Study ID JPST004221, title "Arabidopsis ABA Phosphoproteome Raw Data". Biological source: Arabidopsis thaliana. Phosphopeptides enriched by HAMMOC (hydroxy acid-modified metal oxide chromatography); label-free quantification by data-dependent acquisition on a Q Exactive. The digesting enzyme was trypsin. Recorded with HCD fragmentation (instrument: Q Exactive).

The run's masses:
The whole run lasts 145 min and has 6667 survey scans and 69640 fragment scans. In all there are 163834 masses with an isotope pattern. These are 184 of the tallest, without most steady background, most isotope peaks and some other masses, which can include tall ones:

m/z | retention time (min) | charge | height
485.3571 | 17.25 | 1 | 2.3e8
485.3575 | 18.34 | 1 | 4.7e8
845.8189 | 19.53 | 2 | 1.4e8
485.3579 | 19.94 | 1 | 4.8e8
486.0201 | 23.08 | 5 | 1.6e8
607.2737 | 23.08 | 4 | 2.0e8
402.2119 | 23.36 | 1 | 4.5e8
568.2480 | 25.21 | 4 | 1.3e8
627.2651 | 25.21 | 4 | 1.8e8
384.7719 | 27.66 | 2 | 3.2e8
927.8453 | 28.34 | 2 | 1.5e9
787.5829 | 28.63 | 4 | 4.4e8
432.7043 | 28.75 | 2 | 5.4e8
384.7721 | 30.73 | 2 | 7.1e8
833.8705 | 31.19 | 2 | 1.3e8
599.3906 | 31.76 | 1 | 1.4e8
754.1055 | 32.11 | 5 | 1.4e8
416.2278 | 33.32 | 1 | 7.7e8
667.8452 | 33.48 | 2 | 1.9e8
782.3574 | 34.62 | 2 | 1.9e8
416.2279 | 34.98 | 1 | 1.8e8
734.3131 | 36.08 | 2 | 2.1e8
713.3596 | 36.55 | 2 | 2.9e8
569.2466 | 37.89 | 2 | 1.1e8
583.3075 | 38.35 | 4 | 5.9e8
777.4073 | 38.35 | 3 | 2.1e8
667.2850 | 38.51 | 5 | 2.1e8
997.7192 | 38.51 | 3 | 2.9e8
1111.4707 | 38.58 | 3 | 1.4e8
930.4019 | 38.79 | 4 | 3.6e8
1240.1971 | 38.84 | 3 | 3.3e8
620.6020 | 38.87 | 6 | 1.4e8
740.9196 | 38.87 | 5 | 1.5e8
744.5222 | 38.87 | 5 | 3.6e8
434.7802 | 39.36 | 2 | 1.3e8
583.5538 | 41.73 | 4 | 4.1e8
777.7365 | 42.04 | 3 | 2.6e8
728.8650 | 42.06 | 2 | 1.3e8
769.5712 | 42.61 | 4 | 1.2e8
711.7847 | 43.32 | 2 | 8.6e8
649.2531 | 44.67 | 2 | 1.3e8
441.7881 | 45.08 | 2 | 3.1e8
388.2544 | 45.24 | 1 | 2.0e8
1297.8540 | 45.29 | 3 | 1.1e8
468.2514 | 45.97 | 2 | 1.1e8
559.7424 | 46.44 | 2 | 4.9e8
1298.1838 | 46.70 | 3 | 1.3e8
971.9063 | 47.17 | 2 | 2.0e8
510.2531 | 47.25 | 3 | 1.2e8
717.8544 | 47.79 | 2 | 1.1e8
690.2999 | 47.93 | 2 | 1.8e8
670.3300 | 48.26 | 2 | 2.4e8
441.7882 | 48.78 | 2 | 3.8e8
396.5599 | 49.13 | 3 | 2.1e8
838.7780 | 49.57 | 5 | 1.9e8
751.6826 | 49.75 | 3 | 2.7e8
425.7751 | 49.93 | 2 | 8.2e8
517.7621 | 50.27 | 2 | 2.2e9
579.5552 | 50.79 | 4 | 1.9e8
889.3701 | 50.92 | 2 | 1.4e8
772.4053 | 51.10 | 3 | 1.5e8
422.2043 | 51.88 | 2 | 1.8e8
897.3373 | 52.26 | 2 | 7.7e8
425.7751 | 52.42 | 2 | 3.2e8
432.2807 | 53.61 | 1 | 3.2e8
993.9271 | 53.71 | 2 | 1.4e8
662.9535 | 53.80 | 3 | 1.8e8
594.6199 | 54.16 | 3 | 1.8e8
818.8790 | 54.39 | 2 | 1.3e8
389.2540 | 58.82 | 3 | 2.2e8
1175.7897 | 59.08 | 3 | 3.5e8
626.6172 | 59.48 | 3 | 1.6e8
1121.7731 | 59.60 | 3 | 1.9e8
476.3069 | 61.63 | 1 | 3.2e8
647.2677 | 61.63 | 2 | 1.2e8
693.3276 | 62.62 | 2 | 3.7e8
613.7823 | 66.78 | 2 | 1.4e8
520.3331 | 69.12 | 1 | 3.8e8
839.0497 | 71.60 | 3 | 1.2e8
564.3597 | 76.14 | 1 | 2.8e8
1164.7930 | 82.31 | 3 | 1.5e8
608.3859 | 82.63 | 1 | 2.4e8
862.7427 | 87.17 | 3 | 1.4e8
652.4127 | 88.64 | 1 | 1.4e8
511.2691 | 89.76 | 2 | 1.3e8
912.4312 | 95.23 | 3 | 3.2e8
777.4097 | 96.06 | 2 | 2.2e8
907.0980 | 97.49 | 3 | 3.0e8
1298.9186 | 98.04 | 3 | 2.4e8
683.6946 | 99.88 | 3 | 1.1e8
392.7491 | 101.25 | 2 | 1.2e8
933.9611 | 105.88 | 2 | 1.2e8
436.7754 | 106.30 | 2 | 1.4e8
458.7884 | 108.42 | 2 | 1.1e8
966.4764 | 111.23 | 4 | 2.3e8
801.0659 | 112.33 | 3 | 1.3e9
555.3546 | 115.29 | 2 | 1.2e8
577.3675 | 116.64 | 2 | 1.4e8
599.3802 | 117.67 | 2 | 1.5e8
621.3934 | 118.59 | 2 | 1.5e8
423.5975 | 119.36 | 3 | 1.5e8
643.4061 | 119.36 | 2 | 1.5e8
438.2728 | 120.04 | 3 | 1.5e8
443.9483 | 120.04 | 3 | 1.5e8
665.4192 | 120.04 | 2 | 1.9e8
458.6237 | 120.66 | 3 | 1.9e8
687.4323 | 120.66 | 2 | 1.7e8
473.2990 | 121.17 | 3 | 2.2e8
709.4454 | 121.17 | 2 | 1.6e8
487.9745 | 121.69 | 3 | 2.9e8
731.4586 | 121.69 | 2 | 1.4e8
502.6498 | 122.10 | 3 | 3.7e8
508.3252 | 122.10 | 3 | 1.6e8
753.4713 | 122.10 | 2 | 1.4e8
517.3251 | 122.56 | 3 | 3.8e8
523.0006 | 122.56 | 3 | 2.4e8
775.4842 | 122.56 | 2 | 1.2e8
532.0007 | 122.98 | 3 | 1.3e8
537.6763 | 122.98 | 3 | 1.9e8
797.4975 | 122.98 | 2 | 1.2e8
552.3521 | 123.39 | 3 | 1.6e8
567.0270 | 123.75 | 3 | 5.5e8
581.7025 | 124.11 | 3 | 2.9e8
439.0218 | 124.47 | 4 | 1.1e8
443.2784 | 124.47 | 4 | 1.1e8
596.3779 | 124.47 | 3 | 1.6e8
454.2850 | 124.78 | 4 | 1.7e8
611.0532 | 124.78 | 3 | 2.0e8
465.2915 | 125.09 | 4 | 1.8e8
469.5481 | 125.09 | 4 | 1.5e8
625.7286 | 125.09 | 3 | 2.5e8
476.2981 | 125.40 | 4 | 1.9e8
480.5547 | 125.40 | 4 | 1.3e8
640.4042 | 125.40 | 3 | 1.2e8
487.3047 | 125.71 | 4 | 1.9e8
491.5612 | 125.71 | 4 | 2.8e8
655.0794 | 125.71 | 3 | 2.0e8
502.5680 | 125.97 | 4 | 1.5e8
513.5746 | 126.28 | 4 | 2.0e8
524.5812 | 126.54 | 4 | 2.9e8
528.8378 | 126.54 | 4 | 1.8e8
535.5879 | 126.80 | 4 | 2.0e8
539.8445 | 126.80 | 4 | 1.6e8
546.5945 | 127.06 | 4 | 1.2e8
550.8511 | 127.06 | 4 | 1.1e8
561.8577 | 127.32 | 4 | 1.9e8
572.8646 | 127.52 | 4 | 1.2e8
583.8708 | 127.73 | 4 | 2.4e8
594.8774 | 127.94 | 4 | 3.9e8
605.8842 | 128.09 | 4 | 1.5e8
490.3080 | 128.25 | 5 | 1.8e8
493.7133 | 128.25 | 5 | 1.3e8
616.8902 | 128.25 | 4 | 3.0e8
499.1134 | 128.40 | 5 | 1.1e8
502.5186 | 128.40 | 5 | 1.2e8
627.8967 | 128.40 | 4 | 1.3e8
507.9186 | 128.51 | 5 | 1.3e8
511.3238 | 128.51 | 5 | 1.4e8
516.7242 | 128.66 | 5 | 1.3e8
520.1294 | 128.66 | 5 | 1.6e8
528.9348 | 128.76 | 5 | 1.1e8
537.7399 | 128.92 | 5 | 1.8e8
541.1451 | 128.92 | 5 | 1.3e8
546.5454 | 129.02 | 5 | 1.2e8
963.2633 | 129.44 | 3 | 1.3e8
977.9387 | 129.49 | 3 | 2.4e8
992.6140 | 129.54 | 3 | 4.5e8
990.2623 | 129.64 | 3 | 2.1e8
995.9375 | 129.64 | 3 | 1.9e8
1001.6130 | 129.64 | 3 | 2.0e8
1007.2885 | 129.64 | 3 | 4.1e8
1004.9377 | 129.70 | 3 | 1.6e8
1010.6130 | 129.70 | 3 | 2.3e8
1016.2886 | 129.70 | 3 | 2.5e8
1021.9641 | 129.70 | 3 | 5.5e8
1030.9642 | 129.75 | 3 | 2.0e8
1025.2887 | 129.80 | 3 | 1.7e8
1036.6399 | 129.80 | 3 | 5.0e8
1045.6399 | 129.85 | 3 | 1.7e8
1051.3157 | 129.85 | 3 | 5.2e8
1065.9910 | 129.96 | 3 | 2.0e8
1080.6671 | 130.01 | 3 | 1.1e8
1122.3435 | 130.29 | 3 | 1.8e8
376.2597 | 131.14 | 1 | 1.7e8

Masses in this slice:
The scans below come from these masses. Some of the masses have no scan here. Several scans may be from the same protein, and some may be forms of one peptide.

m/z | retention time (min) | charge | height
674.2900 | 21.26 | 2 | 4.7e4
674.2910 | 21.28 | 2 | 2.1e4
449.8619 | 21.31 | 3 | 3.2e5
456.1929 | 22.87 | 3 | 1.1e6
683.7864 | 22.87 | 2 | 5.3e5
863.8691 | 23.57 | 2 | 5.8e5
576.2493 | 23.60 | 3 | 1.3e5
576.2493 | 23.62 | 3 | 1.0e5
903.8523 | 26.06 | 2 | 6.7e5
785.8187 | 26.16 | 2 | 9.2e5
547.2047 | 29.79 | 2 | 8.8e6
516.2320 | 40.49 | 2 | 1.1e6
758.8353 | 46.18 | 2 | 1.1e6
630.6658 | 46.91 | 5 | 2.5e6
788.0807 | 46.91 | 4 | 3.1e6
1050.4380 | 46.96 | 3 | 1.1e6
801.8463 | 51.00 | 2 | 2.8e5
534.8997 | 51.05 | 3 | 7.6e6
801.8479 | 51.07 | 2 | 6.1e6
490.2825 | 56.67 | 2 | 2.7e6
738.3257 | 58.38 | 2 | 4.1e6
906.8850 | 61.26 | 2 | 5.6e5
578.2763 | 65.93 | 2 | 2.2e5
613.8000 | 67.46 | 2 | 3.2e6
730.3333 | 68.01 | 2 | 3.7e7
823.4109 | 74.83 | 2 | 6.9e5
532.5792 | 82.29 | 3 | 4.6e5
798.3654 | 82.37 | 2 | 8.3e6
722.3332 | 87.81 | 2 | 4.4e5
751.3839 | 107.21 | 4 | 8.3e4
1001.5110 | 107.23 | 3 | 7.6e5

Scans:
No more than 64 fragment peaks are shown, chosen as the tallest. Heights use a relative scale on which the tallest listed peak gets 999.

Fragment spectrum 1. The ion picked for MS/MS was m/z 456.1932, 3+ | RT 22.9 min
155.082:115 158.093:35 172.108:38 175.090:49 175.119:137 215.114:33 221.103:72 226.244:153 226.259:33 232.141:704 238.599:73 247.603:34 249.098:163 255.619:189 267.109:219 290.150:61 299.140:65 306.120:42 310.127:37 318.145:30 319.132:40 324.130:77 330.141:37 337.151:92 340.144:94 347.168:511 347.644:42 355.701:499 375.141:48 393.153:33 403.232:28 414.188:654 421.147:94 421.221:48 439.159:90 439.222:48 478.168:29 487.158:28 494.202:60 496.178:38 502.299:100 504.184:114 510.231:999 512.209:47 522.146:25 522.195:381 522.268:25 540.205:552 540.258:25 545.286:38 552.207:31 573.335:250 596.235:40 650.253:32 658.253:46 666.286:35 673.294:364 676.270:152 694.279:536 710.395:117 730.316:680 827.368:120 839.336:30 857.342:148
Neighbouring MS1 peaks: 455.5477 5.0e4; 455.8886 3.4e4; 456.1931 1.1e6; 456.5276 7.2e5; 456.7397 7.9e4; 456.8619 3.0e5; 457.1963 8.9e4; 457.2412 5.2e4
Best match: EHGN[Deamidated]TPGYYDGR
Reliability: 99%
Runners-up: n/a
Fragment ions: [(175.12, "y1+"), (232.14, "y2+"), (347.17, "y3+"), (510.23, "y4+"), (255.62, "y4++"), (673.29, "y5+"), (337.15, "y5++"), (730.32, "y6+"), (827.37, "y7+"), (414.19, "y7++"), (267.11, "b2+"), (324.13, "b3+"), (439.16, "b4+"), (540.21, "b5+"), (319.13, "b6++"), (694.28, "b7+"), (347.64, "b7++"), (857.34, "b8+"), (158.09, "y1-NH3+"), (215.11, "y2-NH3+"), (330.14, "y3-NH3+"), (249.10, "b2-H2O+"), (306.12, "b3-H2O+"), (421.15, "b4-H2O+"), (522.20, "b5-H2O+"), (310.13, "b6-H2O++"), (676.27, "b7-H2O+"), (839.34, "b8-H2O+"), (512.21, "a5+"), (666.29, "a7+"), (155.08, "internal PG"), (318.15, "internal PGY"), (596.24, "internal PGYYD")]

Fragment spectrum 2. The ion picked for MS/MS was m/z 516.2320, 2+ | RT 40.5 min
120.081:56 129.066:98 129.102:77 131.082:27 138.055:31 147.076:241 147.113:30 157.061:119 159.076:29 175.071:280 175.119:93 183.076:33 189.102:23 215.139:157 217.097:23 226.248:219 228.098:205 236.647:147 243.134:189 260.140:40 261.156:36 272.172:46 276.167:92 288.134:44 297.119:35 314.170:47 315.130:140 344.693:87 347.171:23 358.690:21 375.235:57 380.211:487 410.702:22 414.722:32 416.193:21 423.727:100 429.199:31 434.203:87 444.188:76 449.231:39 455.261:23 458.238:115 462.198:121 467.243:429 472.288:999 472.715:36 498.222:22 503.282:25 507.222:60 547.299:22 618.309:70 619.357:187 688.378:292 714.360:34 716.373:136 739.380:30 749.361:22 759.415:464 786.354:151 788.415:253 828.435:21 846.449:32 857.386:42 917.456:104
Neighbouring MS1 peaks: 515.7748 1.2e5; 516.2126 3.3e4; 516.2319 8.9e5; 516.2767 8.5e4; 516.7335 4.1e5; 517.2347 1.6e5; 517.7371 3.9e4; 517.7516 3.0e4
Best match: SSAS[Phospho]FPVTR
Reliability: 99%
Runners-up: n/a
Fragment ions: [(175.12, "y1+"), (276.17, "y2+"), (375.24, "y3+"), (472.29, "y4+"), (236.65, "y4++"), (619.36, "y5+"), (786.35, "y6+"), (857.39, "y7+"), (429.20, "y7++"), (472.72, "y8++"), (175.07, "b2+"), (455.26, "y4-NH3+"), (688.38, "y6-H3PO4+"), (344.69, "y6-H3PO4++"), (759.42, "y7-H3PO4+"), (380.21, "y7-H3PO4++"), (846.45, "y8-H3PO4+"), (423.73, "y8-H3PO4++"), (157.06, "b2-H2O+"), (228.10, "b3-H2O+"), (315.13, "b4-H3PO4+"), (462.20, "b5-H3PO4+"), (147.08, "a2+"), (467.24, "precursor-H3PO4++"), (507.22, "precursor-H2O++"), (131.08, "internal SA-CO"), (159.08, "internal SA"), (120.08, "F immonium")]
Apparently also in the isolation window: IEAVDLENK, charge 2, m/z 515.77; its peaks: y1+ 147.11, b2+ 243.13, y2+ 261.16, b3+ 314.17, y4+ 503.28, y5+ 618.31, y7+ 788.42, y8+ 917.46

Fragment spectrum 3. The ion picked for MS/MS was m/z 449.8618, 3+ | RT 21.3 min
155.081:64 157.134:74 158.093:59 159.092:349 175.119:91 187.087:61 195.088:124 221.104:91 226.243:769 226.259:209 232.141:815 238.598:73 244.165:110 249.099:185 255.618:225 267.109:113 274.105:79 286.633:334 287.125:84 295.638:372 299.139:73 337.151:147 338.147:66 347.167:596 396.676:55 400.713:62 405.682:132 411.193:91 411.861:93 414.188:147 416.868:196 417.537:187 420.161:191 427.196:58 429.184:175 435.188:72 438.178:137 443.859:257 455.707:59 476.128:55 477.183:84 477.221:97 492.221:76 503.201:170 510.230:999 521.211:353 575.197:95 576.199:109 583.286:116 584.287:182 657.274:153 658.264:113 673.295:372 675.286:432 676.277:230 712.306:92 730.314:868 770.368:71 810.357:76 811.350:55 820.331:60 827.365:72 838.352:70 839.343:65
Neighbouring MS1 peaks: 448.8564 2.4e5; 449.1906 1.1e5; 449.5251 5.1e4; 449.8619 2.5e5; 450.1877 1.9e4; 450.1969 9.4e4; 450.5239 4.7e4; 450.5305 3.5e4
Compared with scan 1, the neutral mass is about 18.99 Da lighter. The peaks in common include scan 1's y3+, y4+, y4++, y5+, y5++, y6+, y7+ and y7++. Moved by the same mass, divided by the ion's charge: scan 1's b5+ to 521.21, b7+ to 675.29, b7++ to 338.15, b8+ to 838.35.
Best match: EHGNT[Dehydrated]PGYYDGR
Reliability: 90%
Runners-up: n/a
Fragment ions: [(175.12, "y1+"), (232.14, "y2+"), (347.17, "y3+"), (510.23, "y4+"), (255.62, "y4++"), (673.30, "y5+"), (337.15, "y5++"), (730.31, "y6+"), (827.37, "y7+"), (414.19, "y7++"), (455.71, "y8++"), (267.11, "b2+"), (438.18, "b4+"), (521.21, "b5+"), (675.29, "b7+"), (338.15, "b7++"), (838.35, "b8+"), (158.09, "y1-NH3+"), (492.22, "y4-H2O+"), (712.31, "y6-H2O+"), (249.10, "b2-H2O+"), (420.16, "b4-H2O+"), (503.20, "b5-H2O+"), (657.27, "b7-H2O+"), (658.26, "b7-NH3+"), (820.33, "b8-H2O+"), (810.36, "a8+"), (443.86, "precursor-H2O+++"), (155.08, "internal PG"), (195.09, "internal HG")]

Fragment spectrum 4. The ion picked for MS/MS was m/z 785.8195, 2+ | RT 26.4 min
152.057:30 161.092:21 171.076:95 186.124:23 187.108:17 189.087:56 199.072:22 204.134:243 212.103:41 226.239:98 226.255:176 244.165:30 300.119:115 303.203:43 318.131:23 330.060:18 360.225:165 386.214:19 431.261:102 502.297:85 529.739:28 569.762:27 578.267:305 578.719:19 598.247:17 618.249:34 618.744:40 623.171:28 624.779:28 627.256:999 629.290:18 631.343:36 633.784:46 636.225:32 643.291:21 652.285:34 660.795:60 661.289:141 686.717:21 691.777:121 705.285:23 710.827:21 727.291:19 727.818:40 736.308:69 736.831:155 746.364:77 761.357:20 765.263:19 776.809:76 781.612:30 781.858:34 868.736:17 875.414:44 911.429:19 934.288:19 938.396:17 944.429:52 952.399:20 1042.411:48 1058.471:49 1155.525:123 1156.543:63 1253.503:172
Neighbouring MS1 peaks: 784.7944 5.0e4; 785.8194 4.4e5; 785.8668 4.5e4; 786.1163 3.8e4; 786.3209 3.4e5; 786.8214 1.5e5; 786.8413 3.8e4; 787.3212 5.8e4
Best match: TSEPNS[Phospho]EDEAAGVGK
Reliability: 99%
Runners-up: n/a
Fragment ions: [(204.13, "y2+"), (303.20, "y3+"), (360.23, "y4+"), (431.26, "y5+"), (502.30, "y6+"), (631.34, "y7+"), (746.36, "y8+"), (875.41, "y9+"), (1042.41, "y10+"), (1253.50, "y12+"), (627.26, "y12++"), (691.78, "y13++"), (189.09, "b2+"), (318.13, "b3+"), (186.12, "y2-H2O+"), (187.11, "y2-NH3+"), (944.43, "y10-H3PO4+"), (1058.47, "y11-H3PO4+"), (529.74, "y11-H3PO4++"), (1155.53, "y12-H3PO4+"), (578.27, "y12-H3PO4++"), (618.25, "y12-H2O++"), (618.74, "y12-NH3++"), (171.08, "b2-H2O+"), (300.12, "b3-H2O+"), (598.25, "b6-H3PO4+"), (727.29, "b7-H3PO4+"), (161.09, "a2+"), (736.83, "precursor-H3PO4++"), (776.81, "precursor-H2O++"), (212.10, "internal PN"), (623.17, "internal PNS[Phospho]ED")]

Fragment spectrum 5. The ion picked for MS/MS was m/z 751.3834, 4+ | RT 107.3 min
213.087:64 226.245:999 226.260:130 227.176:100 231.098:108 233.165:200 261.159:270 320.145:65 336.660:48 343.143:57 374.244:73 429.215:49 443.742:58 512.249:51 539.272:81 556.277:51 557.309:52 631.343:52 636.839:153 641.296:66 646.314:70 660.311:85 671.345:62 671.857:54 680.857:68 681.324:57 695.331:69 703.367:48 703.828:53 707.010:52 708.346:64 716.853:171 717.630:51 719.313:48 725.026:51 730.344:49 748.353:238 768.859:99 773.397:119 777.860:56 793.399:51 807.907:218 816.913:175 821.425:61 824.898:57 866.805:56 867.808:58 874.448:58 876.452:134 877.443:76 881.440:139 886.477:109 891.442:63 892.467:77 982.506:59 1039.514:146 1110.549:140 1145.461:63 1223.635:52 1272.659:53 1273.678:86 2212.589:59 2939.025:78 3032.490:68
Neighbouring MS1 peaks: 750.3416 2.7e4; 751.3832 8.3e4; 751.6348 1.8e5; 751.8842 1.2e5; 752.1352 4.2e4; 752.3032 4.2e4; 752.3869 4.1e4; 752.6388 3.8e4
Best match: IIGFDNTRQVQC[Carbamidomethyl]ISFIAYKPPSFTEA
Reliability: 90%
Runners-up: n/a
Fragment ions: [(320.15, "y3+"), (748.35, "y7+"), (876.45, "y8+"), (1039.51, "y9+"), (1110.55, "y10+"), (1223.64, "y11+"), (227.18, "b2+"), (1272.66, "b11+"), (636.84, "b11++"), (716.85, "b12++"), (773.40, "b13++"), (816.91, "b14++"), (982.51, "b17++"), (730.34, "y7-H2O+"), (708.35, "b12-NH3++"), (807.91, "b14-H2O++"), (881.44, "b15-H2O++"), (429.22, "internal PPSF")]

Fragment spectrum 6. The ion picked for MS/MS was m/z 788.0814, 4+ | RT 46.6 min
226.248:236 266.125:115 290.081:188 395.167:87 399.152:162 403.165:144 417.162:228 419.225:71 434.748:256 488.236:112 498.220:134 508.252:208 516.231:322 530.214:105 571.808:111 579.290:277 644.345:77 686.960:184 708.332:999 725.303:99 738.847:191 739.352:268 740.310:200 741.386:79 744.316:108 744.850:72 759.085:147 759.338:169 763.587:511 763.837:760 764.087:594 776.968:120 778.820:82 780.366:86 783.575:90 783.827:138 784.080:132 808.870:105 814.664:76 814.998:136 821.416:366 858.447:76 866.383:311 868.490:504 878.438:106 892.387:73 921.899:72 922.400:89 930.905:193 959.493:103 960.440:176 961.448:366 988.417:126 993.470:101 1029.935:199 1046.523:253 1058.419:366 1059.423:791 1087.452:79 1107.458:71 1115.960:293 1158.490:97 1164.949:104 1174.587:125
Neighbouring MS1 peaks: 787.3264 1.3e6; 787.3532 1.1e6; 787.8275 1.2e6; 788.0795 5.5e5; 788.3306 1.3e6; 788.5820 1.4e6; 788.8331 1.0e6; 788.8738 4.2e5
Best match: HQEIAEIGDT[Phospho]DEDEDDDHHPPEELKR
Reliability: 99%
Runners-up: n/a
Fragment ions: [(868.49, "y7+"), (434.75, "y7++"), (571.81, "y9++"), (808.87, "y13++"), (866.38, "y14++"), (930.91, "y15++"), (988.42, "y16++"), (1164.95, "y19++"), (776.97, "y19+++"), (814.66, "y20+++"), (266.13, "b2+"), (395.17, "b3+"), (508.25, "b4+"), (579.29, "b5+"), (708.33, "b6+"), (821.42, "b7+"), (878.44, "b8+"), (993.47, "b9+"), (921.90, "y15-H2O++"), (1029.94, "y17-H3PO4++"), (1087.45, "y18-H3PO4++"), (1115.96, "y19-H3PO4++"), (488.24, "b9-H2O++"), (763.59, "precursor-H3PO4++++"), (783.58, "precursor-H2O++++"), (783.83, "precursor-NH3++++"), (763.84, "precursor-H3PO4++++ M+1"), (764.09, "precursor-H3PO4++++ M+2"), (784.08, "precursor-NH3++++ M+1"), (815.00, "y20+++ M+1"), (922.40, "y15-H2O++ M+1")]

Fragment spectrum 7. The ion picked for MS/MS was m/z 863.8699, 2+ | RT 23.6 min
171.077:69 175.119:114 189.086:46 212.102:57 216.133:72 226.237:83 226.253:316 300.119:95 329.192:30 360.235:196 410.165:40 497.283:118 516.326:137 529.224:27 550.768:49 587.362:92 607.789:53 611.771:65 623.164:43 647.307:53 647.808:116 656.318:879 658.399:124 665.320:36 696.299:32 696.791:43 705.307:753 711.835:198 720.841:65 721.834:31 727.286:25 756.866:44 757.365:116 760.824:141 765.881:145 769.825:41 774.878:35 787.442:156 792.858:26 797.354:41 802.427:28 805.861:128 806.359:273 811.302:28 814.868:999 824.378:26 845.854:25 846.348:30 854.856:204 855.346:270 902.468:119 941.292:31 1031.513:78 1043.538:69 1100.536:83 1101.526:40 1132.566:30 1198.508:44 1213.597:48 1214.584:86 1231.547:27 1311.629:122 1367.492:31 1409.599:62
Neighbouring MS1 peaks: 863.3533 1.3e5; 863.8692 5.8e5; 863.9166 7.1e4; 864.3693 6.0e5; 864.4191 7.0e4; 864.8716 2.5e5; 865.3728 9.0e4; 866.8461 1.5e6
Against scan 4, the neutral mass is about 156.10 Da heavier. Recurring here: that scan's b2+. Moved by the same mass: that scan's y2+ to 360.24 (y3+ here), y4+ to 516.33 (y5+ here), y5+ to 587.36 (y6+ here), y6+ to 658.40 (y7+ here), y7+ to 787.44 (y8+ here).
Best match: TSEPNS[Phospho]EDEAAGVGKR
Reliability: 99%
Runners-up: n/a
Fragment ions: [(175.12, "y1+"), (360.24, "y3+"), (516.33, "y5+"), (587.36, "y6+"), (658.40, "y7+"), (787.44, "y8+"), (902.47, "y9+"), (1031.51, "y10+"), (1198.51, "y11+"), (1409.60, "y13+"), (705.31, "y13++"), (769.83, "y14++"), (189.09, "b2+"), (529.22, "b5+"), (1367.49, "b13+"), (1100.54, "y11-H3PO4+"), (550.77, "y11-H3PO4++"), (1214.58, "y12-H3PO4+"), (607.79, "y12-H3PO4++"), (1311.63, "y13-H3PO4+"), (656.32, "y13-H3PO4++"), (696.30, "y13-H2O++"), (696.79, "y13-NH3++"), (720.84, "y14-H3PO4++"), (760.82, "y14-H2O++"), (171.08, "b2-H2O+"), (300.12, "b3-H2O+"), (727.29, "b7-H3PO4+"), (854.86, "precursor-H2O++"), (855.35, "precursor-NH3++"), (212.10, "internal PN")]

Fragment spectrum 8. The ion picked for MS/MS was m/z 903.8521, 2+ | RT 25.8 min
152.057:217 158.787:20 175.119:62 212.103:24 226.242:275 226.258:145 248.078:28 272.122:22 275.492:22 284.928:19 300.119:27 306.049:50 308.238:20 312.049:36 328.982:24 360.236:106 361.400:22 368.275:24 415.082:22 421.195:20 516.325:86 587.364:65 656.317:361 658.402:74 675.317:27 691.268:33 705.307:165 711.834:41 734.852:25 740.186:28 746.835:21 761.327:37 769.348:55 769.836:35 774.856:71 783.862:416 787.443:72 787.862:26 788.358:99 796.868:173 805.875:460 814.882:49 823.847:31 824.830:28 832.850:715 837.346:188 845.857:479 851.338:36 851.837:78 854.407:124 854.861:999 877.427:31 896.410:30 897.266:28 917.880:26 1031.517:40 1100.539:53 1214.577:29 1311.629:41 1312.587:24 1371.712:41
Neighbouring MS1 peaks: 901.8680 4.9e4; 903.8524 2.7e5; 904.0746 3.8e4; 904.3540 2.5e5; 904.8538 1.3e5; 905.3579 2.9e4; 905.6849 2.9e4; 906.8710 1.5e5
Relative to scan 7, this peptide measures about 79.96 Da heavier. Recurring here: scan 7's y3+, y5+, y6+, y7+, y8+, y10+, y13++ and y14++.
Best match: T[Phospho]SEPNS[Phospho]EDEAAGVGKR
Reliability: 55%
Runners-up: TS[Phospho]EPNS[Phospho]EDEAAGVGKR (confidence 45%)
The site of the modification is ambiguous.
Fragment ions (best match): [(175.12, "y1+"), (360.24, "y3+"), (516.33, "y5+"), (587.36, "y6+"), (658.40, "y7+"), (787.44, "y8+"), (1031.52, "y10+"), (705.31, "y13++"), (769.84, "y14++"), (1100.54, "y11-H3PO4+"), (1214.58, "y12-H3PO4+"), (1311.63, "y13-H3PO4+"), (656.32, "y13-H3PO4++"), (300.12, "b3-H3PO4+"), (854.86, "precursor-H3PO4++")]

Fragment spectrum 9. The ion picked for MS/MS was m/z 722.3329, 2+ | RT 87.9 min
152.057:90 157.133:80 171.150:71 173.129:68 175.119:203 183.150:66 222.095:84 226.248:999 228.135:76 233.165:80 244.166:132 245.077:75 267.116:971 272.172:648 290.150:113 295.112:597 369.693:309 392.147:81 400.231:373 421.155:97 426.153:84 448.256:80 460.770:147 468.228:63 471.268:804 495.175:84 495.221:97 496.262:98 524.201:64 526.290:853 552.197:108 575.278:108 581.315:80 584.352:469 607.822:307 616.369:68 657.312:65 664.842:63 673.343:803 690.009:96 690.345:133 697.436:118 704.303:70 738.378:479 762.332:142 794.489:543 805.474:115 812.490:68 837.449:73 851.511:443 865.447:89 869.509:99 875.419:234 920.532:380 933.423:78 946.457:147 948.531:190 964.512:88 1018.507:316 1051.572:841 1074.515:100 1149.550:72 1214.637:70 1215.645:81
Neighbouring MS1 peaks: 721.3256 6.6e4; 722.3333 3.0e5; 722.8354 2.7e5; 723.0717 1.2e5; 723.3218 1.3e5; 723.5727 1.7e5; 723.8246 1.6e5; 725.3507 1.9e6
Best match: MYMS[Phospho]GPLLAQPR
Reliability: 99%
Runners-up: n/a
Fragment ions: [(175.12, "y1+"), (272.17, "y2+"), (400.23, "y3+"), (471.27, "y4+"), (584.35, "y5+"), (697.44, "y6+"), (794.49, "y7+"), (851.51, "y8+"), (1018.51, "y9+"), (1149.55, "y10+"), (575.28, "y10++"), (295.11, "b2+"), (426.15, "b3+"), (920.53, "y9-H3PO4+"), (460.77, "y9-H3PO4++"), (1051.57, "y10-H3PO4+"), (526.29, "y10-H3PO4++"), (1214.64, "y11-H3PO4+"), (607.82, "y11-H3PO4++"), (495.18, "b4-H3PO4+"), (552.20, "b5-H3PO4+"), (762.33, "b7-H3PO4+"), (875.42, "b8-H3PO4+"), (946.46, "b9-H3PO4+"), (1074.52, "b10-H3PO4+"), (267.12, "a2+"), (673.34, "precursor-H3PO4++"), (1215.65, "y11-H3PO4+ M+1")]

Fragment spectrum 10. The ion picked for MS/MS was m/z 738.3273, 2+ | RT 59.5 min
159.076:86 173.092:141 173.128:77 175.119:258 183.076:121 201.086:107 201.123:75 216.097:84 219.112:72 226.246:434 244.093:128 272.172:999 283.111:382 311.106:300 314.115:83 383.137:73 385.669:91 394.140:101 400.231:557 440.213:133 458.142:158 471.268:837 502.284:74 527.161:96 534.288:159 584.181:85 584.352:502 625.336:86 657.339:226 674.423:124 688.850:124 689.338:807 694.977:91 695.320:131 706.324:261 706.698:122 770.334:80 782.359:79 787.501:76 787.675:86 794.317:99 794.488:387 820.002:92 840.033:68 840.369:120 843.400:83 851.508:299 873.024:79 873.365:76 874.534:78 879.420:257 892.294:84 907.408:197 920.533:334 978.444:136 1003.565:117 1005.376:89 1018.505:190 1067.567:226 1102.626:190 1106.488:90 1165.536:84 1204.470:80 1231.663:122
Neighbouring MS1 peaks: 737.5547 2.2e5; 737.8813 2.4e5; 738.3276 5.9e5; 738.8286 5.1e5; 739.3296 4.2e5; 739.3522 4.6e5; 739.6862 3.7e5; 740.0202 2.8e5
Compared with scan 9, the neutral mass is about 31.99 Da heavier. The peaks in common include scan 9's y1+, y2+, y3+, y4+, y5+, y7+, y8+ and y9+. Shifted by that mass: scan 9's b3+ to 458.14.
Best match: M[Oxidation]YM[Oxidation]S[Phospho]GPLLAQPR
Reliability: 99%
Runners-up: n/a
Fragment ions: [(175.12, "y1+"), (272.17, "y2+"), (400.23, "y3+"), (471.27, "y4+"), (584.35, "y5+"), (794.49, "y7+"), (851.51, "y8+"), (1018.51, "y9+"), (1165.54, "y10+"), (311.11, "b2+"), (458.14, "b3+"), (892.29, "b7+"), (1005.38, "b8+"), (1204.47, "b10+"), (920.53, "y9-H3PO4+"), (1067.57, "y10-H3PO4+"), (534.29, "y10-H3PO4++"), (394.14, "b3-CH4SO+"), (527.16, "b4-H3PO4+"), (584.18, "b5-H3PO4+"), (794.32, "b7-H3PO4+"), (907.41, "b8-H3PO4+"), (978.44, "b9-H3PO4+"), (1106.49, "b10-H3PO4+"), (283.11, "a2+"), (689.34, "precursor-H3PO4++"), (706.32, "precursor-CH4SO++")]

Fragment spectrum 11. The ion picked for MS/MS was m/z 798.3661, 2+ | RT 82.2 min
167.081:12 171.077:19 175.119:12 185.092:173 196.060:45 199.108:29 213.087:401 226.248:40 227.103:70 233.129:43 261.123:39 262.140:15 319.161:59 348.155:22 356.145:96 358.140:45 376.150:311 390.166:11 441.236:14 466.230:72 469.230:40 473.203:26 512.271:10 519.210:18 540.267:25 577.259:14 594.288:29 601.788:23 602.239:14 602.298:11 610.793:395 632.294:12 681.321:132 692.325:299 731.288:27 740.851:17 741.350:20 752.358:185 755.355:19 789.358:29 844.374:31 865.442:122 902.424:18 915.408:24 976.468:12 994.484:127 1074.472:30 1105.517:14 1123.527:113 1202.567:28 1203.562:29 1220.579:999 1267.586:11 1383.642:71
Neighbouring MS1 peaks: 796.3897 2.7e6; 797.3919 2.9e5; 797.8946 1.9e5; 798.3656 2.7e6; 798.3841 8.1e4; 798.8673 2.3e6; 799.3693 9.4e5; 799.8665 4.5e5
Best match: DPYPEEIASQFGDK
Reliability: 99%
Runners-up: n/a
Fragment ions: [(262.14, "y2+"), (319.16, "y3+"), (466.23, "y4+"), (594.29, "y5+"), (681.32, "y6+"), (752.36, "y7+"), (865.44, "y8+"), (994.48, "y9+"), (1123.53, "y10+"), (1220.58, "y11+"), (610.79, "y11++"), (1383.64, "y12+"), (692.33, "y12++"), (740.85, "y13++"), (213.09, "b2+"), (376.15, "b3+"), (473.20, "b4+"), (731.29, "b6+"), (844.37, "b7+"), (915.41, "b8+"), (577.26, "y5-NH3+"), (976.47, "y9-H2O+"), (1105.52, "y10-H2O+"), (1202.57, "y11-H2O+"), (1203.56, "y11-NH3+"), (601.79, "y11-H2O++"), (358.14, "b3-H2O+"), (185.09, "a2+"), (348.16, "a3+"), (789.36, "precursor-H2O++"), (199.11, "internal PE-CO"), (227.10, "internal PE"), (233.13, "internal PY-CO"), (261.12, "internal PY"), (356.15, "internal PEE"), (390.17, "internal YPE"), (469.23, "internal PEEI"), (519.21, "internal YPEE"), (540.27, "internal PEEIA"), (741.35, "y13++ M+1")]

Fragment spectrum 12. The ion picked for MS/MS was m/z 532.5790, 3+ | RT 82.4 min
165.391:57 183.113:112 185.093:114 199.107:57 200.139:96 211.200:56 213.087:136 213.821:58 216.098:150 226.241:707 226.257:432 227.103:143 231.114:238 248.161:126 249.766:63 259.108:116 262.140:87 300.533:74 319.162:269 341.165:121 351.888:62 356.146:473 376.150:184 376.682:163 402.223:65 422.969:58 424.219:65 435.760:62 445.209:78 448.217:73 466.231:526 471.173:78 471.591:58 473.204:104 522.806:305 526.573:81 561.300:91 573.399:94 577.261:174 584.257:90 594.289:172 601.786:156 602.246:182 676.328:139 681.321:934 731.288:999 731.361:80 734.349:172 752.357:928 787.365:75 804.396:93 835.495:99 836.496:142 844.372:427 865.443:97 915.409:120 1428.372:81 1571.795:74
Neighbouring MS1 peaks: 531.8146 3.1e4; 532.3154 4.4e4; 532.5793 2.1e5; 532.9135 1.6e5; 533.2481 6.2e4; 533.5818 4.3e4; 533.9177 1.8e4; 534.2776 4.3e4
The same neutral mass as scan 11, at another charge and at about the same time. Shared peaks include scan 11's b8+, y2+, y3+, y4+, y5+, y6+, y7+ and y8+.
Best match: DPYPEEIASQFGDK
Reliability: 99%
Runners-up: n/a
Fragment ions: [(262.14, "y2+"), (319.16, "y3+"), (466.23, "y4+"), (594.29, "y5+"), (681.32, "y6+"), (341.17, "y6++"), (752.36, "y7+"), (376.68, "y7++"), (865.44, "y8+"), (213.09, "b2+"), (376.15, "b3+"), (473.20, "b4+"), (602.25, "b5+"), (731.29, "b6+"), (844.37, "b7+"), (915.41, "b8+"), (448.22, "y4-H2O+"), (577.26, "y5-NH3+"), (734.35, "y7-H2O+"), (424.22, "y8-H2O++"), (601.79, "y11-H2O++"), (185.09, "a2+"), (445.21, "a4+"), (526.57, "precursor-H2O+++"), (199.11, "internal PE-CO"), (216.10, "internal SQ"), (227.10, "internal PE"), (356.15, "internal PEE")]

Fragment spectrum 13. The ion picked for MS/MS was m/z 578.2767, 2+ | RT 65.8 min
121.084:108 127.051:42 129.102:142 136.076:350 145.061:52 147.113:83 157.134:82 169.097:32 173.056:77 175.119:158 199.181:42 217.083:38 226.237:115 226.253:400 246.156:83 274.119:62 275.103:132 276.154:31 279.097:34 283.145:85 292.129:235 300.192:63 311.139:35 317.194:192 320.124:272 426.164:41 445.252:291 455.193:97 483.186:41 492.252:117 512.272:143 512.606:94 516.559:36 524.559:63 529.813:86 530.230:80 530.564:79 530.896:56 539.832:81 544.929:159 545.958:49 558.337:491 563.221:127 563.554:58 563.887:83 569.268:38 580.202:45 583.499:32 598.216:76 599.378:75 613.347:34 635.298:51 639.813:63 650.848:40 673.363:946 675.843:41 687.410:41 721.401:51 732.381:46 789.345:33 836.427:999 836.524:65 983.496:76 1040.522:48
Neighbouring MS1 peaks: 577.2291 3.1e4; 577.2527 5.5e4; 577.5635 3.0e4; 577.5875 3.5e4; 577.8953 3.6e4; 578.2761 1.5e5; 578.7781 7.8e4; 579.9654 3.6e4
Best match: N[Deamidated]GFYDLQAAR
Reliability: 99%
Runners-up: n/a
Fragment ions: [(175.12, "y1+"), (246.16, "y2+"), (317.19, "y3+"), (445.25, "y4+"), (558.34, "y5+"), (673.36, "y6+"), (836.43, "y7+"), (983.50, "y8+"), (492.25, "y8++"), (1040.52, "y9+"), (173.06, "b2+"), (320.12, "b3+"), (483.19, "b4+"), (598.22, "b5+"), (580.20, "b5-H2O+"), (145.06, "a2+"), (292.13, "a3+"), (455.19, "a4+"), (569.27, "precursor-H2O++"), (279.10, "internal YD"), (283.15, "internal FY-CO"), (311.14, "internal FY"), (426.16, "internal FYD"), (136.08, "Y immonium")]

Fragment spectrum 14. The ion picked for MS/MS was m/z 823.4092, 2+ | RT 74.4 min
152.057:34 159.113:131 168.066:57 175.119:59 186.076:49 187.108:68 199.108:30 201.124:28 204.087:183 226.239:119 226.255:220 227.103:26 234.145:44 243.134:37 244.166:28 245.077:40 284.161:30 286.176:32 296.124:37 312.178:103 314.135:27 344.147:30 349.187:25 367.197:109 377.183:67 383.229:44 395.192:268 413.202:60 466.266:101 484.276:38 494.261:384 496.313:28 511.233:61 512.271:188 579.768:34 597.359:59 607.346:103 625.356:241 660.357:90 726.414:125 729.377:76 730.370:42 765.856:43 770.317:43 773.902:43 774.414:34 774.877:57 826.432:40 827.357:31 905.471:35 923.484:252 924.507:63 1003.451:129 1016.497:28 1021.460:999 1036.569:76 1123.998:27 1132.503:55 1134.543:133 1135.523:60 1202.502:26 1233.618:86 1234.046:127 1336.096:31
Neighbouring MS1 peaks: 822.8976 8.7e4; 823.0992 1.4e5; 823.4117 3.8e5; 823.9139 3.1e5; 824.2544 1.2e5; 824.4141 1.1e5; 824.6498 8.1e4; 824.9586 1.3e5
Best match: EPSVVIPPS[Phospho]PETVSK
Reliability: 98%
Runners-up: n/a
Fragment ions: [(234.15, "y2+"), (660.36, "y6+"), (827.36, "y7+"), (1021.46, "y9+"), (511.23, "y9++"), (1134.54, "y10+"), (1233.62, "y11+"), (227.10, "b2+"), (314.14, "b3+"), (413.20, "b4+"), (512.27, "b5+"), (625.36, "b6+"), (729.38, "y7-H3PO4+"), (826.43, "y8-H3PO4+"), (923.48, "y9-H3PO4+"), (1003.45, "y9-H2O+"), (1036.57, "y10-H3PO4+"), (296.12, "b3-H2O+"), (395.19, "b4-H2O+"), (494.26, "b5-H2O+"), (607.35, "b6-H2O+"), (199.11, "a2+"), (484.28, "a5+"), (597.36, "a6+"), (774.41, "precursor-H3PO4++"), (159.11, "internal SV-CO"), (187.11, "internal SV"), (201.12, "internal TV"), (284.16, "internal PSV"), (286.18, "internal SVV"), (383.23, "internal PSVV"), (496.31, "internal PSVVI")]

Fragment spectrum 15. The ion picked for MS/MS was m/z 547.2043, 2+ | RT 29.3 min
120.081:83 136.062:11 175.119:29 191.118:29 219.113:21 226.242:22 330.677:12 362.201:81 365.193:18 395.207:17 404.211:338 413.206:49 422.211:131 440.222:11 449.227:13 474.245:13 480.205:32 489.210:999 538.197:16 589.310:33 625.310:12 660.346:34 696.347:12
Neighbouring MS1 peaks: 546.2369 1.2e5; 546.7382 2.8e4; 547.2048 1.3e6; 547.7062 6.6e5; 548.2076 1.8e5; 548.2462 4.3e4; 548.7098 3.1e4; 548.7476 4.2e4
Best match: unassigned

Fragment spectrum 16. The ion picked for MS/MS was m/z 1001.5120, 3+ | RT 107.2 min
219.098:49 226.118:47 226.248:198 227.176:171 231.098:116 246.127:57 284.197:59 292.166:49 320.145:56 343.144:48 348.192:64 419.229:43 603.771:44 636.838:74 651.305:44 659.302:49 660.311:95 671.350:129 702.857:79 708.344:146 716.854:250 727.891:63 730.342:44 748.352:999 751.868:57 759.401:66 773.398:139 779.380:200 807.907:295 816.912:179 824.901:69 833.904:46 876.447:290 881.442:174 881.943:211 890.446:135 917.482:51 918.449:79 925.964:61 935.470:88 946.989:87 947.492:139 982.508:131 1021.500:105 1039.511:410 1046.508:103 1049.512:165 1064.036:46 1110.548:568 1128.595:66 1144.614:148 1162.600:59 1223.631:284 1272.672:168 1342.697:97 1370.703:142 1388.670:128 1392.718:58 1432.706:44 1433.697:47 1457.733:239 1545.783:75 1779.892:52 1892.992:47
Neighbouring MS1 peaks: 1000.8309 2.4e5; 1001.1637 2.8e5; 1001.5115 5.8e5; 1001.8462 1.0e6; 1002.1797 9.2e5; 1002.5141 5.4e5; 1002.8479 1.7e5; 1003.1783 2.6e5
The same neutral mass as scan 5, at another charge and at about the same time. Recurring here: that scan's b14++, b17++, y3+, y7+, y8+, y9+, y10+ and y11+.
Best match: IIGFDNTRQVQC[Carbamidomethyl]ISFIAYKPPSFTEA
Reliability: 99%
Runners-up: n/a
Fragment ions: [(219.10, "y2+"), (320.15, "y3+"), (651.31, "y6+"), (748.35, "y7+"), (876.45, "y8+"), (1039.51, "y9+"), (1110.55, "y10+"), (1223.63, "y11+"), (1370.70, "y12+"), (1457.73, "y13+"), (1388.67, "y24++"), (227.18, "b2+"), (284.20, "b3+"), (917.48, "b8+"), (1144.61, "b10+"), (1272.67, "b11+"), (636.84, "b11++"), (1432.71, "b12+"), (716.85, "b12++"), (1545.78, "b13+"), (773.40, "b13++"), (816.91, "b14++"), (1779.89, "b15+"), (890.45, "b15++"), (946.99, "b16++"), (982.51, "b17++"), (1064.04, "b18++"), (1392.72, "b24++"), (730.34, "y7-H2O+"), (1021.50, "y9-H2O+"), (708.34, "b12-NH3++"), (807.91, "b14-H2O++"), (881.44, "b15-H2O++"), (231.10, "internal TE"), (292.17, "internal YK"), (348.19, "internal ISF"), (419.23, "internal SFIA"), (659.30, "internal PPSFTE"), (881.94, "b15-H2O++ M+1"), (947.49, "b16++ M+1"), (1433.70, "b12+ M+1")]

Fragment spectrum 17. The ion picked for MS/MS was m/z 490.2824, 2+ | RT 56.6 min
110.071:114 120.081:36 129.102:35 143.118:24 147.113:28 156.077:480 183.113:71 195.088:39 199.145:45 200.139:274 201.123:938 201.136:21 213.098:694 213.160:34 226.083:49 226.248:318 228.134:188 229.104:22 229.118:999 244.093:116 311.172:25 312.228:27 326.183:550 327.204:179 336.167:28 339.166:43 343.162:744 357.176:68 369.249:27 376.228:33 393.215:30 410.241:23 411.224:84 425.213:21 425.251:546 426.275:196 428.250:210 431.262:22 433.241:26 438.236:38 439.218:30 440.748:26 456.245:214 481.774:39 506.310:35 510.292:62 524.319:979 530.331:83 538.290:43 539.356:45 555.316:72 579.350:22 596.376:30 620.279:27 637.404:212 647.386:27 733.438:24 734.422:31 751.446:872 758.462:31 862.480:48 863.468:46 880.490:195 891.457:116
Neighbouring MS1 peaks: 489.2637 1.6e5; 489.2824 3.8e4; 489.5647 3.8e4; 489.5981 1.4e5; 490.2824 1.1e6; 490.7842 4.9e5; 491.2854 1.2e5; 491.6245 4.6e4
Best match: unidentified

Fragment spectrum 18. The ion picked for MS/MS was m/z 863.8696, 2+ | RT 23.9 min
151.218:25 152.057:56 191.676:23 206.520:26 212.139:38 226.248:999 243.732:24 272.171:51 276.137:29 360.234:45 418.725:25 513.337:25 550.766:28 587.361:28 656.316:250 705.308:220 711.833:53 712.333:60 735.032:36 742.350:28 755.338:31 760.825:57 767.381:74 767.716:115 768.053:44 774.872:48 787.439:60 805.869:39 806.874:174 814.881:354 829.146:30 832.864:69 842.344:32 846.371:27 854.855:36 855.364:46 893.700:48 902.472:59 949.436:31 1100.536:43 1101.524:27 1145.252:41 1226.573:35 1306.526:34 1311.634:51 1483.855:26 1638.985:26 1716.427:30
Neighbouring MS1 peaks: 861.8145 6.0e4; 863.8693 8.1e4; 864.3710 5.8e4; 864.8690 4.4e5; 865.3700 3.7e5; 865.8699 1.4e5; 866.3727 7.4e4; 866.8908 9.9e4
The same precursor as scan 7 and at about the same time. Recurring here: that scan's y3+, y6+, y8+, y9+ and y13++.
Best match: TSEPNS[Phospho]EDEAAGVGKR
Reliability: 90%
Runners-up: n/a
Fragment ions: [(360.23, "y3+"), (587.36, "y6+"), (787.44, "y8+"), (902.47, "y9+"), (705.31, "y13++"), (1100.54, "y11-H3PO4+"), (550.77, "y11-H3PO4++"), (1311.63, "y13-H3PO4+"), (656.32, "y13-H3PO4++"), (760.83, "y14-H2O++"), (814.88, "precursor-H3PO4++"), (854.86, "precursor-H2O++"), (855.36, "precursor-NH3++")]

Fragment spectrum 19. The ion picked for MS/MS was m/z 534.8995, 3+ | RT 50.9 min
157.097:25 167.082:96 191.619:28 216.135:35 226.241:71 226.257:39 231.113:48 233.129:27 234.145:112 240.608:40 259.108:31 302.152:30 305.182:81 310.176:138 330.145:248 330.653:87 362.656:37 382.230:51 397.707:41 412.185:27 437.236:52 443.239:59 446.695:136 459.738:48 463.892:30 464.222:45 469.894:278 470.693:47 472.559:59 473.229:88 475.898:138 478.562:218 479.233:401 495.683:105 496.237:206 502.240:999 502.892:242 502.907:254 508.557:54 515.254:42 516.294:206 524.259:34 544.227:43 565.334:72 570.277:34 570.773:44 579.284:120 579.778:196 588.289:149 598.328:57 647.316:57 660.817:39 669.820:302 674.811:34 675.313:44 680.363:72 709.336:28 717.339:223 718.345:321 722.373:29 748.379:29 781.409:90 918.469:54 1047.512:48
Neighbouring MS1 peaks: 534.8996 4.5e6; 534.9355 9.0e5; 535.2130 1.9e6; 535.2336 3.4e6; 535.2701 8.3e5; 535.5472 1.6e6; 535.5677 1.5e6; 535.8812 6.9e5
Best match: S[Phospho]PYQEHTDFLASK
Reliability: 99%
Runners-up: n/a
Fragment ions: [(234.15, "y2+"), (305.18, "y3+"), (565.33, "y5+"), (680.36, "y6+"), (781.41, "y7+"), (918.47, "y8+"), (459.74, "y8++"), (1047.51, "y9+"), (524.26, "y9++"), (588.29, "y10++"), (669.82, "y11++"), (718.35, "y12++"), (479.23, "y12+++"), (216.14, "y2-H2O+"), (515.25, "y9-H2O++"), (579.28, "y10-H2O++"), (579.78, "y10-NH3++"), (660.82, "y11-H2O++"), (709.34, "y12-H2O++"), (167.08, "b2-H3PO4+"), (330.15, "b3-H3PO4+"), (362.66, "b6-H3PO4++"), (470.69, "b8-H3PO4++"), (544.23, "b9-H3PO4++"), (502.24, "precursor-H3PO4+++")]

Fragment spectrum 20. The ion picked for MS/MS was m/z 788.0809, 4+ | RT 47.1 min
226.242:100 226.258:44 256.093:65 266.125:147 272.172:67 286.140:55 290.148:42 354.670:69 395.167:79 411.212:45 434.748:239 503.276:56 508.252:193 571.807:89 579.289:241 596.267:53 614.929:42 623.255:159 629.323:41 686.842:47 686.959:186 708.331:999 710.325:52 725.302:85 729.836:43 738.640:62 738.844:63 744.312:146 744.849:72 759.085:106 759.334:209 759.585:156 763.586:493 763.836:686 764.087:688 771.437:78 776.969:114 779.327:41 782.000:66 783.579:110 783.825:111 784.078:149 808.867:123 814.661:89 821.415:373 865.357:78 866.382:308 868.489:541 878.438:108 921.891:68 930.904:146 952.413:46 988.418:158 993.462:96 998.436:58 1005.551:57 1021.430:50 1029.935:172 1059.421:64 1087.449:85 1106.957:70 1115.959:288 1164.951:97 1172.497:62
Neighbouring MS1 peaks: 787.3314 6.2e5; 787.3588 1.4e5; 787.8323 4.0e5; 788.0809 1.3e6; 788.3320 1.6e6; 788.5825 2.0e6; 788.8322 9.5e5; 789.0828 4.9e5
Same precursor as scan 6. The peaks in common include that scan's y9++, y13++, y14++, y15++, y16++, y19++, y19+++ and y20+++.
Best match: HQEIAEIGDT[Phospho]DEDEDDDHHPPEELKR
Reliability: 99%
Runners-up: n/a
Fragment ions: [(771.44, "y6+"), (868.49, "y7+"), (434.75, "y7++"), (1005.55, "y8+"), (503.28, "y8++"), (571.81, "y9++"), (629.32, "y10++"), (808.87, "y13++"), (866.38, "y14++"), (930.90, "y15++"), (988.42, "y16++"), (1164.95, "y19++"), (776.97, "y19+++"), (814.66, "y20+++"), (266.13, "b2+"), (395.17, "b3+"), (508.25, "b4+"), (579.29, "b5+"), (290.15, "b5++"), (708.33, "b6+"), (354.67, "b6++"), (821.42, "b7+"), (411.21, "b7++"), (878.44, "b8+"), (993.46, "b9+"), (921.89, "y15-H2O++"), (1029.94, "y17-H3PO4++"), (1087.45, "y18-H3PO4++"), (1115.96, "y19-H3PO4++"), (1172.50, "y20-H3PO4++"), (596.27, "b11-H3PO4++"), (763.59, "precursor-H3PO4++++"), (783.58, "precursor-H2O++++"), (783.83, "precursor-NH3++++"), (286.14, "internal IGD"), (763.84, "precursor-H3PO4++++ M+1"), (764.09, "precursor-H3PO4++++ M+2"), (784.08, "precursor-NH3++++ M+1")]

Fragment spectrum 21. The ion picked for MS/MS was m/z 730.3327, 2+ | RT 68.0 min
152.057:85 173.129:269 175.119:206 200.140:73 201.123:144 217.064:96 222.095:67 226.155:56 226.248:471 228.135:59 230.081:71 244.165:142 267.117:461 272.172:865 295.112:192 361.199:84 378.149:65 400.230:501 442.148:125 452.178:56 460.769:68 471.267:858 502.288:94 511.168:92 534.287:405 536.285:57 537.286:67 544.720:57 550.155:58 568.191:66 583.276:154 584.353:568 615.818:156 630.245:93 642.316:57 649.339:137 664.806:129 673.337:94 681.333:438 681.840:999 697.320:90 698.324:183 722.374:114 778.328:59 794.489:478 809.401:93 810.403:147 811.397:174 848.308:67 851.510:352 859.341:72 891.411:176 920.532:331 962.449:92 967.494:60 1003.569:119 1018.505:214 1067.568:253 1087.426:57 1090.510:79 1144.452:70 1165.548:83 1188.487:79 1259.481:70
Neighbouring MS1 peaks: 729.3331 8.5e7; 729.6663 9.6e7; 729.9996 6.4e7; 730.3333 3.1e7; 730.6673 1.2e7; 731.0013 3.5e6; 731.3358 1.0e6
Against scan 10, this peptide measures about 15.99 Da lighter. Shared peaks include that scan's y2+, y3+, y4+, y5+, y7+, y8+, y9+ and y10+. Shifted by that mass: scan 10's b2+ to 295.11, b3+ to 442.15, b10+ to 1188.49.
Best match: MYM[Oxidation]S[Phospho]GPLLAQPR
Reliability: 90%
Runners-up: n/a
Fragment ions: [(175.12, "y1+"), (272.17, "y2+"), (400.23, "y3+"), (471.27, "y4+"), (584.35, "y5+"), (794.49, "y7+"), (851.51, "y8+"), (1018.51, "y9+"), (1165.55, "y10+"), (583.28, "y10++"), (664.81, "y11++"), (295.11, "b2+"), (442.15, "b3+"), (1188.49, "b10+"), (920.53, "y9-H3PO4+"), (460.77, "y9-H3PO4++"), (1067.57, "y10-H3PO4+"), (534.29, "y10-H3PO4++"), (615.82, "y11-H3PO4++"), (378.15, "b3-CH4SO+"), (511.17, "b4-H3PO4+"), (568.19, "b5-H3PO4+"), (778.33, "b7-H3PO4+"), (891.41, "b8-H3PO4+"), (962.45, "b9-H3PO4+"), (1090.51, "b10-H3PO4+"), (267.12, "a2+"), (681.33, "precursor-H3PO4++"), (698.32, "precursor-CH4SO++")]

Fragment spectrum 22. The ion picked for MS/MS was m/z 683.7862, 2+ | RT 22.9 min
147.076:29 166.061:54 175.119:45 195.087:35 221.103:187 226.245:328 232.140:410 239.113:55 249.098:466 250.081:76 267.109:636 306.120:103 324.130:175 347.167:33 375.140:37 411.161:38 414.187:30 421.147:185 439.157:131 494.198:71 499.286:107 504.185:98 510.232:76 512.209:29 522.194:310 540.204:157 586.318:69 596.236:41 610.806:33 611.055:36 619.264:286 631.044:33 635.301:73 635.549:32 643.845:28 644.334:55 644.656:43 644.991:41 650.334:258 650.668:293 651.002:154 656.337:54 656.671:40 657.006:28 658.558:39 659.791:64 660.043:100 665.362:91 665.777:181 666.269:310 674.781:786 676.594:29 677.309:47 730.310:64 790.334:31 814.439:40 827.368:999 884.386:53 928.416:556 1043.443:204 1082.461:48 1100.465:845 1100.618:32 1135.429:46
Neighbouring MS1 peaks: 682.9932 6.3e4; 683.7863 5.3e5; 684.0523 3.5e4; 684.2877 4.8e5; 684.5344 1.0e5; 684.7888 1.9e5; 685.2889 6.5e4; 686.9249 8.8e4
The same neutral mass as scan 1, in a different charge state and at about the same time. Shared peaks include that scan's b5+, y1+, y2+, y3+, y4+, y6+, y7+ and y7++.
Best match: EHGN[Deamidated]TPGYYDGR
Reliability: 99%
Runners-up: n/a
Fragment ions: [(175.12, "y1+"), (232.14, "y2+"), (347.17, "y3+"), (510.23, "y4+"), (730.31, "y6+"), (827.37, "y7+"), (414.19, "y7++"), (928.42, "y8+"), (1043.44, "y9+"), (1100.47, "y10+"), (619.26, "y11++"), (267.11, "b2+"), (324.13, "b3+"), (439.16, "b4+"), (540.20, "b5+"), (1135.43, "b10+"), (1082.46, "y10-H2O+"), (249.10, "b2-H2O+"), (306.12, "b3-H2O+"), (421.15, "b4-H2O+"), (522.19, "b5-H2O+"), (239.11, "a2+"), (411.16, "a4+"), (512.21, "a5+"), (674.78, "precursor-H2O++"), (195.09, "internal HG"), (596.24, "internal PGYYD")]

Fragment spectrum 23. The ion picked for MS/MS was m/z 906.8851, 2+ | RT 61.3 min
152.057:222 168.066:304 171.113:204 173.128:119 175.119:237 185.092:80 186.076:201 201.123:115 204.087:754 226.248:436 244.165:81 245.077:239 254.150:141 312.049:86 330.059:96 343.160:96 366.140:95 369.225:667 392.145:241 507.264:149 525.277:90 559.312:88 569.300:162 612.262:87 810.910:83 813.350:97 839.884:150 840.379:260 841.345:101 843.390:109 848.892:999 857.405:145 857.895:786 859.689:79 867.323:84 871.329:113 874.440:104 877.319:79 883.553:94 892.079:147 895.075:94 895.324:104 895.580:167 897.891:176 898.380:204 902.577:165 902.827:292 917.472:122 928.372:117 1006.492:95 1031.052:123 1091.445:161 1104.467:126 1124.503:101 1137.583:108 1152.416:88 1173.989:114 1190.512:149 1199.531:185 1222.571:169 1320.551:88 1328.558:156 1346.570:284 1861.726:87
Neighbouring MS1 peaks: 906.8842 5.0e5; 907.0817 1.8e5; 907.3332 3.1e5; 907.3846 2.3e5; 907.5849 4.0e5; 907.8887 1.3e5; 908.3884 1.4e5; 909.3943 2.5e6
Best match: [Gln->pyro-Glu]-QYVTDNHSYVSS[Phospho]PPR
Reliability: 90%
Runners-up: [Gln->pyro-Glu]-QYVTDNHSYVS[Phospho]SPPR (confidence 10%)
The site of the modification is ambiguous.
Fragment ions (best match): [(175.12, "y1+"), (369.23, "y3+"), (612.26, "y10++"), (841.35, "b7+"), (928.37, "b8+"), (1091.45, "b9+"), (1190.51, "b10+"), (525.28, "y5-H3PO4+"), (874.44, "y8-H3PO4+"), (1320.55, "y11-H2O+"), (1346.57, "b12-H3PO4+"), (813.35, "a7+"), (857.90, "precursor-H3PO4++"), (898.38, "precursor-NH3++")]

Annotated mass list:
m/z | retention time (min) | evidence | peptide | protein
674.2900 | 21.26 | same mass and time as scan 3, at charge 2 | EHGNT[Dehydrated]PGYYDGR | RBCS-2B (or a close relative)
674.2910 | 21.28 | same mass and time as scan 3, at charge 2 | EHGNT[Dehydrated]PGYYDGR | RBCS-2B (or a close relative)
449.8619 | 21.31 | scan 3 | EHGNT[Dehydrated]PGYYDGR | RBCS-2B (or a close relative)
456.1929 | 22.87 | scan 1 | EHGN[Deamidated]TPGYYDGR | RBCS-2B (or a close relative)
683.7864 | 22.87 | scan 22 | EHGN[Deamidated]TPGYYDGR | RBCS-2B (or a close relative)
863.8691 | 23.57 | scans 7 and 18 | TSEPNS[Phospho]EDEAAGVGKR | SE
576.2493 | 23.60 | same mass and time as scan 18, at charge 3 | TSEPNS[Phospho]EDEAAGVGKR | SE
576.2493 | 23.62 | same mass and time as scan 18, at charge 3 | TSEPNS[Phospho]EDEAAGVGKR | SE
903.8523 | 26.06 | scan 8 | T[Phospho]SEPNS[Phospho]EDEAAGVGKR (site uncertain) | SE
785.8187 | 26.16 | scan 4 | TSEPNS[Phospho]EDEAAGVGK | SE
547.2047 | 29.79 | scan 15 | not assigned | -
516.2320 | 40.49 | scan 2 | SSAS[Phospho]FPVTR | RBCS-2B (or a close relative)
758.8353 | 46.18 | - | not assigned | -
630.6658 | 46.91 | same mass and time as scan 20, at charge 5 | HQEIAEIGDT[Phospho]DEDEDDDHHPPEELKR | Protein kinase domain-containing protein (A0A384LHS9)
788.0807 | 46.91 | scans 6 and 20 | HQEIAEIGDT[Phospho]DEDEDDDHHPPEELKR | Protein kinase domain-containing protein (A0A384LHS9)
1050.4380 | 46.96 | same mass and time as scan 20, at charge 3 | HQEIAEIGDT[Phospho]DEDEDDDHHPPEELKR | Protein kinase domain-containing protein (A0A384LHS9)
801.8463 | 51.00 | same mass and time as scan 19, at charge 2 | S[Phospho]PYQEHTDFLASK | RPS2C
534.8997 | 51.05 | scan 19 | S[Phospho]PYQEHTDFLASK | RPS2C
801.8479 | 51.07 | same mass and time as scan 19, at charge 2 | S[Phospho]PYQEHTDFLASK | RPS2C
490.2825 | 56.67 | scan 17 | not assigned | -
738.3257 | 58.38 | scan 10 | M[Oxidation]YM[Oxidation]S[Phospho]GPLLAQPR | Protein kinase domain-containing protein (A0A384LHS9)
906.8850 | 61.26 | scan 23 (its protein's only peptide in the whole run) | [Gln->pyro-Glu]-QYVTDNHSYVSS[Phospho]PPR (site uncertain) | DA2 (rests on one peptide)
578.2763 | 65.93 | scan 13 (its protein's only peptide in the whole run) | N[Deamidated]GFYDLQAAR | At1g09620 (rests on one peptide)
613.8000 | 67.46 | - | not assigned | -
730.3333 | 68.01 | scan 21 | MYM[Oxidation]S[Phospho]GPLLAQPR | Protein kinase domain-containing protein (A0A384LHS9)
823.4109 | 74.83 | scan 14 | EPSVVIPPS[Phospho]PETVSK | Protein kinase domain-containing protein (A0A384LHS9)
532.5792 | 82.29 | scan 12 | DPYPEEIASQFGDK | ATP1
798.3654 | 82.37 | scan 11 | DPYPEEIASQFGDK | ATP1
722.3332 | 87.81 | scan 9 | MYMS[Phospho]GPLLAQPR | Protein kinase domain-containing protein (A0A384LHS9)
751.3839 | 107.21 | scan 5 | IIGFDNTRQVQC[Carbamidomethyl]ISFIAYKPPSFTEA | RBCS-2B (or a close relative)
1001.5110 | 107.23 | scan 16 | IIGFDNTRQVQC[Carbamidomethyl]ISFIAYKPPSFTEA | RBCS-2B (or a close relative)

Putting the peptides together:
- Scans 1, 2, 3, 5, 16 and 22: 3 peptides of Ribulose bisphosphate carboxylase small subunit 2B, chloroplastic (RBCS-2B, P10797). These scans cover residues 29-37, 109-120 and 156-181 of its 181 residues. Each could also come from a close relative.
- Scans 4, 7, 8 and 18: 2 peptides of Serrate RNA effector molecule (SE, Q9ZVD0). These scans cover residues 294-309 of its 720 residues.
- Scans 6, 9, 10, 14, 20 and 21: 3 peptides of Protein kinase domain-containing protein (At5g44290, A0A384LHS9). These scans cover residues 66-106 and 607-618 of its 644 residues.